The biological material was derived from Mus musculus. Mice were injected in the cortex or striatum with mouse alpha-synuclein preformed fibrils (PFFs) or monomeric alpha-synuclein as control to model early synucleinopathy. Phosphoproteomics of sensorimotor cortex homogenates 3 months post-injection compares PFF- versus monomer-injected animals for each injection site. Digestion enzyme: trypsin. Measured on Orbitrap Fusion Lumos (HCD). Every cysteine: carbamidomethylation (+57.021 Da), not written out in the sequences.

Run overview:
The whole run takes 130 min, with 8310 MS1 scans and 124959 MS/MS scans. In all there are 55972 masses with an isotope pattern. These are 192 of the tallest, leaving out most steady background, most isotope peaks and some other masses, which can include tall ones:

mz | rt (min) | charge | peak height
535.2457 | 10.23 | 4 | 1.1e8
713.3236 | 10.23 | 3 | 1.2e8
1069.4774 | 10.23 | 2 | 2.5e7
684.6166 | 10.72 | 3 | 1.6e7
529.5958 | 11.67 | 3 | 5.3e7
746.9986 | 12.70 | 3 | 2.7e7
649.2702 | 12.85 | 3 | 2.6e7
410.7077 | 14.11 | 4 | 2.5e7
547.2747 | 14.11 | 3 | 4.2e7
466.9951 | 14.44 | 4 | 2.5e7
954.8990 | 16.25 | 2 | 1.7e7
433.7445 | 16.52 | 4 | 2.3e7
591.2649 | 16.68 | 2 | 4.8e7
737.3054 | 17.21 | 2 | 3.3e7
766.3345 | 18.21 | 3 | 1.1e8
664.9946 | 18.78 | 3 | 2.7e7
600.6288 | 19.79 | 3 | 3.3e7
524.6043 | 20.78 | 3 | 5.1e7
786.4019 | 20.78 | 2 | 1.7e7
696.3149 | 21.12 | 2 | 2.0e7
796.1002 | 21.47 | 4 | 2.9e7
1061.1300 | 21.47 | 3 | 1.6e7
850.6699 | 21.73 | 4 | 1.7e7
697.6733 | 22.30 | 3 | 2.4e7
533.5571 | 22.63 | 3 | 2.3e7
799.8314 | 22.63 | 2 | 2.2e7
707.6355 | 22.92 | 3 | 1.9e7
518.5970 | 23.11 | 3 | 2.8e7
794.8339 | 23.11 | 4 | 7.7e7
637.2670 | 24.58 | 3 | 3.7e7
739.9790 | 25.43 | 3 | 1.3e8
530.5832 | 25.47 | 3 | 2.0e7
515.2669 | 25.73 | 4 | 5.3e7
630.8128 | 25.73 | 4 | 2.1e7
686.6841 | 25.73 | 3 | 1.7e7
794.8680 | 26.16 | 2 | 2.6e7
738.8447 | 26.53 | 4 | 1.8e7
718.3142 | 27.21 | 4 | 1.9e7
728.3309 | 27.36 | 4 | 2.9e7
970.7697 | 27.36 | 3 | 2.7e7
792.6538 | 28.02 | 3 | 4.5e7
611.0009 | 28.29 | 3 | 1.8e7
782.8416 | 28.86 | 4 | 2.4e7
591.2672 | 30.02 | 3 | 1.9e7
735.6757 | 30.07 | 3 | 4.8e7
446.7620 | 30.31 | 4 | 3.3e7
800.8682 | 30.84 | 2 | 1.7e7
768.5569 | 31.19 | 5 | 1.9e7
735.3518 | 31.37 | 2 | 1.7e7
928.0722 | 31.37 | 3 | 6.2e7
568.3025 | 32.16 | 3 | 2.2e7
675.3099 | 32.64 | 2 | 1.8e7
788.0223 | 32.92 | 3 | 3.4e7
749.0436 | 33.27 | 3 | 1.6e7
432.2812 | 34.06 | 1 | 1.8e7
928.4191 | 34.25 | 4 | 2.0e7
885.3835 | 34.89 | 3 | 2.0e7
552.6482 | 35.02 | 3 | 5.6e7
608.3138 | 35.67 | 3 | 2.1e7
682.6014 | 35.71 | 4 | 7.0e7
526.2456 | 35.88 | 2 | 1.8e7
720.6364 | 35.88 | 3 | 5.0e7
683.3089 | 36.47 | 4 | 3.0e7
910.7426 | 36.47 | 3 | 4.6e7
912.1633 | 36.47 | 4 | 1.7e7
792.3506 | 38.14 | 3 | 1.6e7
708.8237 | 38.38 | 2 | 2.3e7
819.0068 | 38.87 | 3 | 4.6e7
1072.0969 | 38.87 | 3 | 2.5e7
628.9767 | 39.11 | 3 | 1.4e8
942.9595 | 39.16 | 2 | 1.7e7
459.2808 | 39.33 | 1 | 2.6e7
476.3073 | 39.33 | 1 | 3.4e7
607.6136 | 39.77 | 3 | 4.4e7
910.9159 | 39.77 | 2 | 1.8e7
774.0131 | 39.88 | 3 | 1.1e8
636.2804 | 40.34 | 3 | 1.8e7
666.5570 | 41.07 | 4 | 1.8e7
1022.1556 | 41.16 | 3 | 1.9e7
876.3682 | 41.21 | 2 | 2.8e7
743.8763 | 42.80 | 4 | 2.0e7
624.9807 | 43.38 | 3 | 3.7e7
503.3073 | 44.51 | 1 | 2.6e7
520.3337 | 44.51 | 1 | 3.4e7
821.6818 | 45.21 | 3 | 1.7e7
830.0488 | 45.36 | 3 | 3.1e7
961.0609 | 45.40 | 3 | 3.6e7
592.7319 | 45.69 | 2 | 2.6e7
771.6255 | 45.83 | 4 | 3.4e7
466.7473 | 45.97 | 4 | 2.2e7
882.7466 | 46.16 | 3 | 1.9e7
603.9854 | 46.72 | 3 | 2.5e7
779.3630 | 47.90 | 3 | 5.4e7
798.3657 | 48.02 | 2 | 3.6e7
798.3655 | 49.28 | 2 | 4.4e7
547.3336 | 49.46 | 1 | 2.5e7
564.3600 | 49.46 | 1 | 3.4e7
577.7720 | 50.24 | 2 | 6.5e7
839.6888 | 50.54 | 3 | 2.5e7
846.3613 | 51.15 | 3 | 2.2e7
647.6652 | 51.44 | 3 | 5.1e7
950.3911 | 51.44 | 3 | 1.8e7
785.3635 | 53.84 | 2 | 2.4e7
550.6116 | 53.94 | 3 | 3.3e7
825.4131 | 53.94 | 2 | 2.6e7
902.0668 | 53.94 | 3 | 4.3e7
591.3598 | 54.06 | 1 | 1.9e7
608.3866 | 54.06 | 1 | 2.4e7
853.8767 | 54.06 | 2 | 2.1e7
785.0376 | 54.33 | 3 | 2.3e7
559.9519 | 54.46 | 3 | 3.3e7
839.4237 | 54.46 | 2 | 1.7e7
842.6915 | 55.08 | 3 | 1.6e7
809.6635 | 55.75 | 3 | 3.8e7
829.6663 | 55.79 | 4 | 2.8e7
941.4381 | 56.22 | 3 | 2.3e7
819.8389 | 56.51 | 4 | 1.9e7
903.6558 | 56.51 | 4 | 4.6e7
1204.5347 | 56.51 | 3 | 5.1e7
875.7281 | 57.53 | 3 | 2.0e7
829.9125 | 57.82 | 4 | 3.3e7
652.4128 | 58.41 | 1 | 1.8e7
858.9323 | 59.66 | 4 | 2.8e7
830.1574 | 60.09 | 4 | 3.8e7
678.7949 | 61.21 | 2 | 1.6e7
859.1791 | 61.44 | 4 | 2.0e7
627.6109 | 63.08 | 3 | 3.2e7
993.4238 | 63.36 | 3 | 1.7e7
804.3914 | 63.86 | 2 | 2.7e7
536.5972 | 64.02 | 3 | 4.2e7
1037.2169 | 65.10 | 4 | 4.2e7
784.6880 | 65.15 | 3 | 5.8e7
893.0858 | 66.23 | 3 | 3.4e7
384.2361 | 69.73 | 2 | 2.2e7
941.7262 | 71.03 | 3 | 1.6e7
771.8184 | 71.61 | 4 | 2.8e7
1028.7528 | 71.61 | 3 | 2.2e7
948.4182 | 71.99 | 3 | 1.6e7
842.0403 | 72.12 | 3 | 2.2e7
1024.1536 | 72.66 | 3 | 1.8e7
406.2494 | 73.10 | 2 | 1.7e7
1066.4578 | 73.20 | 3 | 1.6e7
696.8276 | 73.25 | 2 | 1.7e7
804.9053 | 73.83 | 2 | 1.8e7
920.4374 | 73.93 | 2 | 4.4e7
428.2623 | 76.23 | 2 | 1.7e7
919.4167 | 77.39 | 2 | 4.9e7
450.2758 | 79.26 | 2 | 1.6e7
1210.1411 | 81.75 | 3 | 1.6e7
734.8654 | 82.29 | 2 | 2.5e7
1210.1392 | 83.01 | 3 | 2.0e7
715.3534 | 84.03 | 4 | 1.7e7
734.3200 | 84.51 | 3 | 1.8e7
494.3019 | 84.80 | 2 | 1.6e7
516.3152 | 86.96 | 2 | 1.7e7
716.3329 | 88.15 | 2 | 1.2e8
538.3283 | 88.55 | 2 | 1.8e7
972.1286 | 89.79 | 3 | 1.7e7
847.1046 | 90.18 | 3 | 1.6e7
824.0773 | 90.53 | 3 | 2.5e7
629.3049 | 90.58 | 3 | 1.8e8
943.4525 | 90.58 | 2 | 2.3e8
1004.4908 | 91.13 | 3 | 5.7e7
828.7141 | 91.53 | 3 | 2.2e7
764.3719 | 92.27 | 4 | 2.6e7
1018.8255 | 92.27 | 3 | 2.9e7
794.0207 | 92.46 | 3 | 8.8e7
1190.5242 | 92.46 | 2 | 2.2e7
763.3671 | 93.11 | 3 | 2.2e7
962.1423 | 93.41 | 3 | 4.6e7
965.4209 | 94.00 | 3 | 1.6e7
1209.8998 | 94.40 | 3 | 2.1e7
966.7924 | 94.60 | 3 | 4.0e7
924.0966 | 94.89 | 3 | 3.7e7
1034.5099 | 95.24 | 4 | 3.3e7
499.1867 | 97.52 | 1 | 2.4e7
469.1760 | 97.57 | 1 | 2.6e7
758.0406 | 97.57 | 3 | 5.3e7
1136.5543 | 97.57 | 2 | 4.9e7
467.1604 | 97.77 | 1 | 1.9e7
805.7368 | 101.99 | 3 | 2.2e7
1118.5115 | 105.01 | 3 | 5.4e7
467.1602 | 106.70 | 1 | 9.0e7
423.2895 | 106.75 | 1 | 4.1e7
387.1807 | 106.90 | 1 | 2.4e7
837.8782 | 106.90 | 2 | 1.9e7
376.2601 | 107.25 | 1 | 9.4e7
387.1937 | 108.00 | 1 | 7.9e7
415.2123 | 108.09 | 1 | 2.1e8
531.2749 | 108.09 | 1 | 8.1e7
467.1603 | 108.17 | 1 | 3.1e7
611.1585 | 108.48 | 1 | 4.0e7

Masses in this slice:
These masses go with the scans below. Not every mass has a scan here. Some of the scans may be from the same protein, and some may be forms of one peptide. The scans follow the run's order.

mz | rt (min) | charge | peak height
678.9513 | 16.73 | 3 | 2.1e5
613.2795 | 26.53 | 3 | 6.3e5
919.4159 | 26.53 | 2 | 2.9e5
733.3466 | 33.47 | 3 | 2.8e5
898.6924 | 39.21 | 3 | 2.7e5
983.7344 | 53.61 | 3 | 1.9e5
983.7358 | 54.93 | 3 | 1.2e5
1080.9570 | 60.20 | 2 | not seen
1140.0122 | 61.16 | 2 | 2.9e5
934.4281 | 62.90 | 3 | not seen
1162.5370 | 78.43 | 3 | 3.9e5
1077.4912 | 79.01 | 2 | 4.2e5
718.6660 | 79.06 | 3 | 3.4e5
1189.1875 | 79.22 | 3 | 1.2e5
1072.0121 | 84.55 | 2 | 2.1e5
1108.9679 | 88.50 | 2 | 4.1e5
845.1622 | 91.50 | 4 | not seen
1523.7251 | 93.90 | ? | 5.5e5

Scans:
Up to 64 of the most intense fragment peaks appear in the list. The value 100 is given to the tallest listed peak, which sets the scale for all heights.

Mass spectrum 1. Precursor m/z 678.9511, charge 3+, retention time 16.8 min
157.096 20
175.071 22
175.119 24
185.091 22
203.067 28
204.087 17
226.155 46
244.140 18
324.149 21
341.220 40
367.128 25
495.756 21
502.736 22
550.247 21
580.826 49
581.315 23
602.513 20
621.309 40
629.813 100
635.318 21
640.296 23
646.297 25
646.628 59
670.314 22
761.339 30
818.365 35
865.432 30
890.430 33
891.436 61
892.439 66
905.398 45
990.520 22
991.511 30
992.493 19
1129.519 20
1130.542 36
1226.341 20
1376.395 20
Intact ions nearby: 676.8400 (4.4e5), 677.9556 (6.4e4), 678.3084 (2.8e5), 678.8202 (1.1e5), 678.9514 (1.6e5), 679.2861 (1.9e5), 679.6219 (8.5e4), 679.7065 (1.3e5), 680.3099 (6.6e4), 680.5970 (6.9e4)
Peptide call: SDDFKRDS[Phospho]VSGGGPCTNR
Certainty: 55%
Not ruled out: S[Phospho]DDFKRDSVSGGGPCTNR, 35%
The fragments leave the site open.
Protein: Glutamate receptor ionotropic, NMDA 2B (Grin2b, Q01097)
Ions assigned for the first candidate:
175.07  a2
175.12  y1
203.07  b2
324.15  y5++
502.74  y10++
550.25  y4
646.30  prec-H3PO4+++
761.34  y7
818.37  y8
905.40  y9

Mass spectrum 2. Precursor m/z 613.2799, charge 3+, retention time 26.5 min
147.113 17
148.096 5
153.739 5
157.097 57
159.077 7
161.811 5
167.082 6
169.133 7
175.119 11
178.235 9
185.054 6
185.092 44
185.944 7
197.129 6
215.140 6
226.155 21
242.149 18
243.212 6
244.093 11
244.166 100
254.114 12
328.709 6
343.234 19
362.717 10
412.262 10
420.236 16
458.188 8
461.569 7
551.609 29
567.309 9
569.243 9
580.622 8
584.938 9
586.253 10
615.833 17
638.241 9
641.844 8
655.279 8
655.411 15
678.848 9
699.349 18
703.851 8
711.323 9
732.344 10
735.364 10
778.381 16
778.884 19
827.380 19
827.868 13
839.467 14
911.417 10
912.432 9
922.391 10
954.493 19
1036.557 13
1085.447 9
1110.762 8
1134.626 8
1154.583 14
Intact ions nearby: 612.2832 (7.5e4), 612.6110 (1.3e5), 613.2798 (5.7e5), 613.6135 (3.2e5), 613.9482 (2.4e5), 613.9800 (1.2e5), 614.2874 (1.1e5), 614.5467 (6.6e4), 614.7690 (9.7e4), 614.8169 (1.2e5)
Peptide call: SPSADQSLDDS[Phospho]PSKVPK
Certainty: 99%
Protein: Isoform 12 of Potassium voltage-gated channel subfamily KQT member 2 (Kcnq2, Q9Z351-12) (or a close relative)
Ions assigned:
147.11  y1
157.10  a2
159.08  internal SA
167.08  b2-H2O
169.13  internal VP-CO
185.09  b2
197.13  internal VP
226.16  y2-H2O
244.09  internal DQ
244.17  y2
254.11  b3-H2O
343.23  y3
362.72  y7-H3PO4++
420.24  y8-H3PO4++
458.19  b5
580.62  prec-H3PO4+++
655.41  y6
699.35  y13-H3PO4++
778.38  y15-H3PO4++
778.88  y15-H3PO4++ 13C
827.38  y15++
839.47  y8-H3PO4
954.49  y9-H3PO4
1085.45  b11-H3PO4

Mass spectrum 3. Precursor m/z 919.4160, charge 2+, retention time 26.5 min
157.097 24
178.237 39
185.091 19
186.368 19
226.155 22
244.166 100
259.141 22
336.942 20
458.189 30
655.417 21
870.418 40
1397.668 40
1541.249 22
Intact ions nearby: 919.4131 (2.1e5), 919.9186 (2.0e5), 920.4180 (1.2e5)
Same neutral mass as scan 2, at another charge and at about the same time. The peaks in common include that scan's b2, b5, y2 and y6.
Peptide call: SPSADQSLDDS[Phospho]PSKVPK
Certainty: 75%
Not ruled out: SPSADQS[Phospho]LDDSPSKVPK, 15%
The fragments leave the site open.
Protein: Isoform 12 of Potassium voltage-gated channel subfamily KQT member 2 (Kcnq2, Q9Z351-12) (or a close relative)
Ions assigned for the first candidate:
157.10  a2
185.09  b2
226.16  y2-H2O
244.17  y2
458.19  b5
655.42  y6
870.42  prec-H3PO4++
1397.67  y13-H3PO4

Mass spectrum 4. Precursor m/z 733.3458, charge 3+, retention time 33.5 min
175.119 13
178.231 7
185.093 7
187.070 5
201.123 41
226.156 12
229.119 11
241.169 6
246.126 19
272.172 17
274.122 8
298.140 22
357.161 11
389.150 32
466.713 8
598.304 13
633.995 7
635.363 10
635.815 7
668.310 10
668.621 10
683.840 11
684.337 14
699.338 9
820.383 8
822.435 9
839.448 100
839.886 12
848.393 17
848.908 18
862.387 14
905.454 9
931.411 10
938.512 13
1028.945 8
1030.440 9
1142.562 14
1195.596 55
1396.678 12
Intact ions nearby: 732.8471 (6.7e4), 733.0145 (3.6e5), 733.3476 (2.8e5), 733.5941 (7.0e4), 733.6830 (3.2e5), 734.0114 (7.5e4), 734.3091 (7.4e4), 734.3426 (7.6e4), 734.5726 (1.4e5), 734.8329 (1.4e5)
Peptide call: DICIGNQSN[Deamidated]PCVPNNKNPR
Certainty: 35%
Not ruled out: DICIGNQSNPCVPNNKNPR picked at isotope +1, 30%; DICIGN[Deamidated]QSNPCVPNNKNPR, 25%
Protein: Glutamate receptor ionotropic, NMDA 2B (Grin2b, Q01097)
Ions assigned for the first candidate:
175.12  y1
201.12  a2
229.12  b2
246.13  internal IC-CO
272.17  y2
274.12  internal IC
357.16  internal PCV
389.15  b3
598.30  y10++
699.34  y12++
820.38  y14++
822.44  y7-NH3
839.45  y7
839.89  y15-H2O++
848.91  y15++
938.51  y8
1195.60  y10

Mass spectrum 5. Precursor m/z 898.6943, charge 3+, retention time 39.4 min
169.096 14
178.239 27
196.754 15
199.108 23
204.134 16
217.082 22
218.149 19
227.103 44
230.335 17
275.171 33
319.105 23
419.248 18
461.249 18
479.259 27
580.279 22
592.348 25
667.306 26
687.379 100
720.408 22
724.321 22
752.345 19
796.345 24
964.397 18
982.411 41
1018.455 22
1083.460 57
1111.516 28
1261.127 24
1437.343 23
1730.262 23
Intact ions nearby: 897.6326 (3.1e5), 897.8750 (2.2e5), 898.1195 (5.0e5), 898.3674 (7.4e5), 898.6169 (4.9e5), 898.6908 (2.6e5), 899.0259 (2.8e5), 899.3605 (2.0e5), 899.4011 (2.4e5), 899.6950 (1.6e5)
Peptide call: SENESLS[Phospho]PEESENVTGEESSGSMAK
Certainty: 65%
Not ruled out: SENES[Phospho]LSPEESENVTGEESSGSMAK, 15%; SENESLSPEES[Phospho]ENVTGEESSGSMAK, 10%
The fragments leave the site open.
Protein: Actin-histidine N-methyltransferase (Setd3, Q91WC0)
Ions assigned for the first candidate:
217.08  b2
218.15  y2
580.28  y6
667.31  y7
796.35  y8
964.40  y10-H2O
982.41  y10
1083.46  y11

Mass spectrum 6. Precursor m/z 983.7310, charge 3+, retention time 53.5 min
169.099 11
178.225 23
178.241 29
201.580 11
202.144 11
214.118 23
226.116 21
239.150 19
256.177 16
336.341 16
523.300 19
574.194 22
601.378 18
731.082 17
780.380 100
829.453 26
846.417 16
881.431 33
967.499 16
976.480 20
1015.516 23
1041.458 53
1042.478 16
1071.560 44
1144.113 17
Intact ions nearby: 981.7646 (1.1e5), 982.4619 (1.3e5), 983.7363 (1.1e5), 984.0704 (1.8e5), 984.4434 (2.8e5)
Peptide call: VRPYIAEGES[Phospho]DTDS[Phospho]DLCTPCGPPPR
Certainty: 40%
Not ruled out: VRPYIAEGESDT[Phospho]DS[Phospho]DLCTPCGPPPR, 25%; VRPYIAEGES[Phospho]DT[Phospho]DSDLCTPCGPPPR, 20%
The fragments leave the site open.
Protein: Isoform 12 of Potassium voltage-gated channel subfamily KQT member 2 (Kcnq2, Q9Z351-12) (or a close relative)
Ions assigned for the first candidate:
239.15  b2-NH3
256.18  b2
523.30  y5
780.38  y7
829.45  b7
881.43  y8
1015.52  b9
1041.46  y9

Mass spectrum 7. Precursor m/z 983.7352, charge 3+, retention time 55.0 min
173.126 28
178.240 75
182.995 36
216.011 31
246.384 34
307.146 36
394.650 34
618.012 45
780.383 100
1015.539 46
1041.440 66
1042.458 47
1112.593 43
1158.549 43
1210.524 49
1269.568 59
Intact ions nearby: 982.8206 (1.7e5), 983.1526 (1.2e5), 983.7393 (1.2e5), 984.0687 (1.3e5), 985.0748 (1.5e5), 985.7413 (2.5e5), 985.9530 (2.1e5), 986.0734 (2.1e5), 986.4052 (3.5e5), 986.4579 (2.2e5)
Peptide call: VRPYIAEGESDTDS[Phospho]DLCT[Phospho]PCGPPPR
Certainty: 10%
Not ruled out: VRPYIAEGES[Phospho]DTDSDLCT[Phospho]PCGPPPR, 10%; VRPY[Phospho]IAEGESDTDSDLCT[Phospho]PCGPPPR, 10%; VRPYIAEGESDT[Phospho]DSDLCT[Phospho]PCGPPPR, 5%
The fragments leave the site open.
Protein: Isoform 12 of Potassium voltage-gated channel subfamily KQT member 2 (Kcnq2, Q9Z351-12) (or a close relative), if the peptide is right
Ions assigned for the first candidate:
780.38  y7
1015.54  b9

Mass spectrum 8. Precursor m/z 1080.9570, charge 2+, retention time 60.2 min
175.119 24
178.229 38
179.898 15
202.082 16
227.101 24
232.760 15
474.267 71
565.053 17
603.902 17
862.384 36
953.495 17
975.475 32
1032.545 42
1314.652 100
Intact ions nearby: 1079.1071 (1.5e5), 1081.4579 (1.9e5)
Peptide call: NSGYDT[Phospho]EPEIIEETNVDR
Certainty: 45%
Not ruled out: NSGY[Phospho]DTEPEIIEETNVDR, 40%; NS[Phospho]GYDTEPEIIEETNVDR, 10%
The fragments leave the site open.
Protein: RIKEN cDNA D430041D05 gene (D430041D05Rik, A0A2R8VKG2)
Ions assigned for the first candidate:
175.12  y1
202.08  b2
227.10  internal EP
862.38  y7
975.48  y8
1314.65  y11

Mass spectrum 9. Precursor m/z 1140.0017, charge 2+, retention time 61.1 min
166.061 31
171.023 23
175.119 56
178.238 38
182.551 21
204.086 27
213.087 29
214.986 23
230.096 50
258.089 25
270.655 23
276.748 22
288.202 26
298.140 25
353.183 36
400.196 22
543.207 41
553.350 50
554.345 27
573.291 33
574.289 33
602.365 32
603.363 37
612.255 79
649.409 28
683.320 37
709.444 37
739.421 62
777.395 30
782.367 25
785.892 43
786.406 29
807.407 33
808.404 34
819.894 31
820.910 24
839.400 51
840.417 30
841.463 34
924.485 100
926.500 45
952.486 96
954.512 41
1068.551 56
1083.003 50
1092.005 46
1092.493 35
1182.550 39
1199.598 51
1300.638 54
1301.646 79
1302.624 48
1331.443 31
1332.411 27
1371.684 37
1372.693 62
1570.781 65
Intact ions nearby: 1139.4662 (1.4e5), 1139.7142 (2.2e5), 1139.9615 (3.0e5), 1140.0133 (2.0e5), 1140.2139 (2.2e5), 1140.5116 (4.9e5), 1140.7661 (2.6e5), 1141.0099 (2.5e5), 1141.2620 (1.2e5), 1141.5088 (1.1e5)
Peptide call: [Gln->pyro-Glu]-QSVMNS[Phospho]PTATMNNTHSNILR
Certainty: 85%
Not ruled out: [Gln->pyro-Glu]-QSVMNSPT[Phospho]ATMNNTHSNILR, 10%
The fragments leave the site open.
Protein: Glutamate receptor ionotropic, NMDA 2B (Grin2b, Q01097)
Ions assigned for the first candidate:
175.12  y1
288.20  y2
298.14  b3
602.37  y5
612.26  b6-H3PO4
739.42  y6
819.89  y15-H3PO4++
954.51  y8
1068.55  y9
1182.55  y10-NH3
1199.60  y10
1300.64  y11
1301.65  y11 13C
1371.68  y12

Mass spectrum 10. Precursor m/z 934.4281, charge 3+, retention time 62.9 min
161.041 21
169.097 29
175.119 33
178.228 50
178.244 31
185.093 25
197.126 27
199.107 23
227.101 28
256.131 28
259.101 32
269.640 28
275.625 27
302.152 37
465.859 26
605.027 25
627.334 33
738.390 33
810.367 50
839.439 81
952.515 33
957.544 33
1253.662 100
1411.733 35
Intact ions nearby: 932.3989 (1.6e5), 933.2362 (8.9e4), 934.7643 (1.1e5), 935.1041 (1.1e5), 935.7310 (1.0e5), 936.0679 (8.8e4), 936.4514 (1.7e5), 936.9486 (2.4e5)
Peptide call: VPAEGSEGT[Phospho]PEGQAGTPGFLTSPELHR
Certainty: 60%
Not ruled out: VPAEGS[Phospho]EGTPEGQAGTPGFLTSPELHR, 25%
The fragments leave the site open.
Protein: Ectopic P granules protein 5 homolog (Epg5, Q80TA9)
Ions assigned for the first candidate:
169.10  internal PA
175.12  y1
185.09  internal SP
197.13  b2
199.11  internal TP
227.10  internal PE
256.13  internal GTP
302.15  internal PGF
627.33  y11++
738.39  y6
810.37  b9-H3PO4
839.44  y7
952.52  y8
1253.66  y11
1411.73  y13

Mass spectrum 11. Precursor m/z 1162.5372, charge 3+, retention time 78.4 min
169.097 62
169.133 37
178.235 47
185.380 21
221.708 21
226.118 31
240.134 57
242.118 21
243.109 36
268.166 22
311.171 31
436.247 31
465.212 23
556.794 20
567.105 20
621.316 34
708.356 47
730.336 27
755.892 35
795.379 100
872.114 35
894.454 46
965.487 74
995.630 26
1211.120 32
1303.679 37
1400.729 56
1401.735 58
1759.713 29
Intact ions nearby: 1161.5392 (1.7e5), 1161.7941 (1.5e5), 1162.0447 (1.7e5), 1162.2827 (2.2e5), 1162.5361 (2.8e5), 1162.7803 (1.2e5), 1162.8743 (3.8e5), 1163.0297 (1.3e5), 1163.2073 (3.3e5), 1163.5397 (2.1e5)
Peptide call: AGNLYDISEDNS[Phospho]LQELDQPAAPVAVSSNASTTK
Certainty: 40%
Not ruled out: AGNLYDIS[Phospho]EDNSLQELDQPAAPVAVSSNASTTK, 30%; AGNLY[Phospho]DISEDNSLQELDQPAAPVAVSSNASTTK, 15%
The fragments leave the site open.
Protein: Glutamate receptor ionotropic, NMDA 2B (Grin2b, Q01097)
Ions assigned for the first candidate:
169.10  internal PA
226.12  internal QP
240.13  internal PAA
243.11  b3
268.17  internal APV
436.25  y4
621.32  y6
708.36  y7
730.34  b7-NH3
755.89  y16-H2O++
795.38  y8
894.45  y9
965.49  y10
1303.68  y14
1400.73  y15
1401.74  y15 13C

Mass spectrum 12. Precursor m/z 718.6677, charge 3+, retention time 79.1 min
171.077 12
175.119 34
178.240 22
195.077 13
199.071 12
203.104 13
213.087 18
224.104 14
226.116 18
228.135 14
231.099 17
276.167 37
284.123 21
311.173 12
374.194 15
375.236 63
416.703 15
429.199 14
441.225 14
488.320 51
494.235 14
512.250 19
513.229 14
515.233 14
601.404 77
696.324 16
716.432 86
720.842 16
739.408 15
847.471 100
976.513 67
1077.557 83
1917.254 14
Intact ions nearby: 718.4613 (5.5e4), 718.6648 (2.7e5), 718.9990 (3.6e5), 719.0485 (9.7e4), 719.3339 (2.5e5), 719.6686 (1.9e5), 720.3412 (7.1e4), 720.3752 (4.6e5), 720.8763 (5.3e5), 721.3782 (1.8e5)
Peptide call: QSLNSPS[Phospho]PGETEMDLLVTR
Certainty: 90%
Not ruled out: QSLNS[Phospho]PSPGETEMDLLVTR, 10%
The fragments leave the site open.
Protein: RIKEN cDNA D430041D05 gene (D430041D05Rik, A0A2R8VKG2)
Ions assigned for the first candidate:
175.12  y1
199.07  b2-NH3
203.10  internal ET-CO
213.09  internal ET-H2O
228.14  internal LN
231.10  internal ET
276.17  y2
284.12  internal PGE
311.17  b3-H2O
375.24  y3
488.32  y4
512.25  b5-H2O
513.23  b5-NH3
601.40  y5
716.43  y6
847.47  y7
976.51  y8
1077.56  y9

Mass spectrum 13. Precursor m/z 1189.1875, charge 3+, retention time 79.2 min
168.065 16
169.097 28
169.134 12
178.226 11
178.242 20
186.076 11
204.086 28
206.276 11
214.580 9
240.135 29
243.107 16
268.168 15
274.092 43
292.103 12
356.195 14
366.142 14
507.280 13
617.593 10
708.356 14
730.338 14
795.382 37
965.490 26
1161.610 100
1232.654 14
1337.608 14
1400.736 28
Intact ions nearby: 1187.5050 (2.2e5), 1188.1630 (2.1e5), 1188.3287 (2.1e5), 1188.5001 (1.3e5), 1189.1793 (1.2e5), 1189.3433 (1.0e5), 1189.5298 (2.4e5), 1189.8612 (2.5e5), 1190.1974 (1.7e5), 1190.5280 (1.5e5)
Peptide call: AGNLYDIS[Phospho]EDNS[Phospho]LQELDQPAAPVAVSSNASTTK
Certainty: 65%
Not ruled out: AGNLY[Phospho]DIS[Phospho]EDNSLQELDQPAAPVAVSSNASTTK, 15%; AGNLY[Phospho]DISEDNS[Phospho]LQELDQPAAPVAVSSNASTTK, 10%
The fragments leave the site open.
Protein: Glutamate receptor ionotropic, NMDA 2B (Grin2b, Q01097)
Ions assigned for the first candidate:
169.10  internal PA
240.14  internal PAA
243.11  b3
268.17  internal APV
356.20  b4
507.28  y5
708.36  y7
730.34  b7-NH3
795.38  y8
965.49  y10
1161.61  y12
1232.65  y13
1400.74  y15

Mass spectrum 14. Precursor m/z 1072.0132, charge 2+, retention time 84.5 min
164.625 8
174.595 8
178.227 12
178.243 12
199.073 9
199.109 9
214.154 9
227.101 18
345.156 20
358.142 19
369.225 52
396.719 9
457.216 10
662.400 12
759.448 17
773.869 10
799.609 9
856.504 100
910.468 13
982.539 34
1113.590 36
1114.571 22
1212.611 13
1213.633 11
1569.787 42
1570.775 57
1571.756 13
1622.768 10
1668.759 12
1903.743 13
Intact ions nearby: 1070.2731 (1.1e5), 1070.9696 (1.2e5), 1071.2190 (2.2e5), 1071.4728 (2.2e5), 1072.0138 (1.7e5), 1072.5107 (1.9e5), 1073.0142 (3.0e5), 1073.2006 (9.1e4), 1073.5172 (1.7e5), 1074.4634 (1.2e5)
Peptide call: FSQLPEMVMGS[Phospho]PPPPVPPR
Certainty: 90%
Protein: RIKEN cDNA D430041D05 gene (D430041D05Rik, A0A2R8VKG2)
Ions assigned:
199.11  internal PE-CO
227.10  internal PE
345.16  b3-H2O
358.14  internal PEM
369.23  y3
662.40  y6
759.45  y7
856.50  y8
982.54  y10-H3PO4
1113.59  y11-H3PO4
1569.79  y15-H3PO4

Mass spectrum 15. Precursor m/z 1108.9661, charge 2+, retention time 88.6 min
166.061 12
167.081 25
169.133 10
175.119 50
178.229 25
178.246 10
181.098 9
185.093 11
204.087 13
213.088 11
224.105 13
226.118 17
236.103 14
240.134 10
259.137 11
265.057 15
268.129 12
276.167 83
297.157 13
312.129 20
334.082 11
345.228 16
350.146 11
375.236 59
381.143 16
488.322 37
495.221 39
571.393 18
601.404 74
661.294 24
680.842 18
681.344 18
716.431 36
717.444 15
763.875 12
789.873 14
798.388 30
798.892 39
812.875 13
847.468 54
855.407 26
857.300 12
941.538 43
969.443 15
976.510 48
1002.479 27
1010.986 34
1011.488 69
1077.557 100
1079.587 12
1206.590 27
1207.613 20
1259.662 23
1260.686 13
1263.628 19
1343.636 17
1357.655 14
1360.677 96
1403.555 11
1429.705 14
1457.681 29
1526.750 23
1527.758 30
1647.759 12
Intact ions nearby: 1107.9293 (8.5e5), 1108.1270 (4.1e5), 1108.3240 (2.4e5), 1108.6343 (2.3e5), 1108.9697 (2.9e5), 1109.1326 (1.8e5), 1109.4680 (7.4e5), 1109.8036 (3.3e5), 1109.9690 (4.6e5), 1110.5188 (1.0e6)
Relative to scan 12, the neutral mass is about 62.94 Da heavier. The peaks in common include that scan's y2, y3, y4, y5, y6, y7, y8 and y9.
Peptide call: [Gln->pyro-Glu]-QSLNS[Phospho]PS[Phospho]PGETEMDLLVTR
Certainty: 70%
Not ruled out: [Gln->pyro-Glu]-QS[Phospho]LNSPS[Phospho]PGETEMDLLVTR, 25%
The fragments leave the site open.
Protein: RIKEN cDNA D430041D05 gene (D430041D05Rik, A0A2R8VKG2)
Ions assigned for the first candidate:
175.12  y1
259.14  y2-NH3
265.06  internal S[Phospho]P
276.17  y2
375.24  y3
488.32  y4
495.22  b5-H3PO4
601.40  y5
680.84  y12++
681.34  y12++ 13C
716.43  y6
763.88  y14-H3PO4++
812.88  y14++
847.47  y7
976.51  y8
1077.56  y9
1206.59  y10
1263.63  y11
1343.64  y12-NH3
1360.68  y12
1429.71  y13-H3PO4
1526.75  y14-H3PO4
1527.76  y14-H3PO4 13C

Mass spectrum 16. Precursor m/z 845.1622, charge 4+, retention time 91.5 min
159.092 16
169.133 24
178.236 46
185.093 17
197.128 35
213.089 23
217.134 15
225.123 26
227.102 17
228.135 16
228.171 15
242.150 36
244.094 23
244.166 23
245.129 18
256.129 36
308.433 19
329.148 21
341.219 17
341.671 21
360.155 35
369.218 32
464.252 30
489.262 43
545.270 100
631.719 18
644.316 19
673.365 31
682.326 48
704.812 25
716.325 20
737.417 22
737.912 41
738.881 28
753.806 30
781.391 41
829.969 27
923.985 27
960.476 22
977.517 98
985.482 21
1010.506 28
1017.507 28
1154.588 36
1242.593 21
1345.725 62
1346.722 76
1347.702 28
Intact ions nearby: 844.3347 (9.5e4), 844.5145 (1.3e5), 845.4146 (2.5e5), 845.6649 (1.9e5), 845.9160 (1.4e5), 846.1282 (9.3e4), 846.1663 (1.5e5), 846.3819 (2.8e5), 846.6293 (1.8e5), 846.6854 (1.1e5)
Peptide call: AAADPFDTS[Phospho]SGS[Phospho]VQLIAIKPSALPVVHPASDR
Certainty: 15%
Not ruled out: AAADPFDTSS[Phospho]GS[Phospho]VQLIAIKPSALPVVHPASDR, 10%; AAADPFDTS[Phospho]S[Phospho]GSVQLIAIKPSALPVVHPASDR, 10%; AAADPFDT[Phospho]SSGS[Phospho]VQLIAIKPSALPVVHPASDR, 5%
The fragments leave the site open.
Protein: RIKEN cDNA D430041D05 gene (D430041D05Rik, A0A2R8VKG2), if the peptide is right
Ions assigned for the first candidate:
256.13  internal PSA
329.15  b4
341.22  internal VQL
341.67  y6++
360.16  y3-NH3
489.26  y9++
545.27  y5
673.37  y13++
682.33  y6
737.42  y14++
781.39  y7
977.52  y9
1345.73  y13
1346.72  y13 13C

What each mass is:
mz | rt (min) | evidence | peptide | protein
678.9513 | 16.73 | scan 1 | SDDFKRDS[Phospho]VSGGGPCTNR (site uncertain) | Grin2b
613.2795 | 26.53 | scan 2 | SPSADQSLDDS[Phospho]PSKVPK | Kcnq2 (or a close relative)
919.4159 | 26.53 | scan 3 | SPSADQSLDDS[Phospho]PSKVPK (site uncertain) | Kcnq2 (or a close relative)
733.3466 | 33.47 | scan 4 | DICIGNQSN[Deamidated]PCVPNNKNPR (modification uncertain) | Grin2b
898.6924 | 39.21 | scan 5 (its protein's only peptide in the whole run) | SENESLS[Phospho]PEESENVTGEESSGSMAK (site uncertain) | Setd3 (rests on one peptide)
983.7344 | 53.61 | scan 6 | VRPYIAEGES[Phospho]DTDS[Phospho]DLCTPCGPPPR (site uncertain) | Kcnq2 (or a close relative)
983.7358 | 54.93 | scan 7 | VRPYIAEGESDTDS[Phospho]DLCT[Phospho]PCGPPPR (only a guess) | Kcnq2 (or a close relative), if the peptide is right
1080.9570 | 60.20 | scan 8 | NSGYDT[Phospho]EPEIIEETNVDR (site uncertain) | RIKEN cDNA D430041D05 gene (A0A2R8VKG2)
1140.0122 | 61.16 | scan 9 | [Gln->pyro-Glu]-QSVMNS[Phospho]PTATMNNTHSNILR (site uncertain) | Grin2b
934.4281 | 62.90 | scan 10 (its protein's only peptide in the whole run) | VPAEGSEGT[Phospho]PEGQAGTPGFLTSPELHR (site uncertain) | Epg5 (rests on one peptide)
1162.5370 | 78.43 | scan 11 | AGNLYDISEDNS[Phospho]LQELDQPAAPVAVSSNASTTK (site uncertain) | Grin2b
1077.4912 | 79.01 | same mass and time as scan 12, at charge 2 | QSLNSPS[Phospho]PGETEMDLLVTR (site uncertain) | RIKEN cDNA D430041D05 gene (A0A2R8VKG2)
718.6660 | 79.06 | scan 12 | QSLNSPS[Phospho]PGETEMDLLVTR (site uncertain) | RIKEN cDNA D430041D05 gene (A0A2R8VKG2)
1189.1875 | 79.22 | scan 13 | AGNLYDIS[Phospho]EDNS[Phospho]LQELDQPAAPVAVSSNASTTK (site uncertain) | Grin2b
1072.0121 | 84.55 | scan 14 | FSQLPEMVMGS[Phospho]PPPPVPPR | RIKEN cDNA D430041D05 gene (A0A2R8VKG2)
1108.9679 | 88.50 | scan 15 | [Gln->pyro-Glu]-QSLNS[Phospho]PS[Phospho]PGETEMDLLVTR (site uncertain) | RIKEN cDNA D430041D05 gene (A0A2R8VKG2)
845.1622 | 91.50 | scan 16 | AAADPFDTS[Phospho]SGS[Phospho]VQLIAIKPSALPVVHPASDR (only a guess) | RIKEN cDNA D430041D05 gene (A0A2R8VKG2), if the peptide is right
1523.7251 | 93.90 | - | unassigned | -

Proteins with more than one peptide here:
- Scans 1, 4, 9, 11 and 13: 4 peptides of Glutamate receptor ionotropic, NMDA 2B (Grin2b, Q01097). These scans cover residues 881-900, 1159-1176, 1248-1280 and 1443-1461 of its 1482 residues.
- Scans 2, 3 and 6: 2 peptides of Isoform 12 of Potassium voltage-gated channel subfamily KQT member 2 (Kcnq2, Q9Z351-12). These scans cover residues 466-482 and 828-852 of its 870 residues. Each could also come from a close relative. Scan 7 may belong here too.
- Scans 8, 12, 14 and 15: 3 peptides of RIKEN cDNA D430041D05 gene (D430041D05Rik, A0A2R8VKG2). These scans cover residues 1725-1743, 1752-1769 and 1877-1895 of its 2099 residues. Scan 16 may belong here too.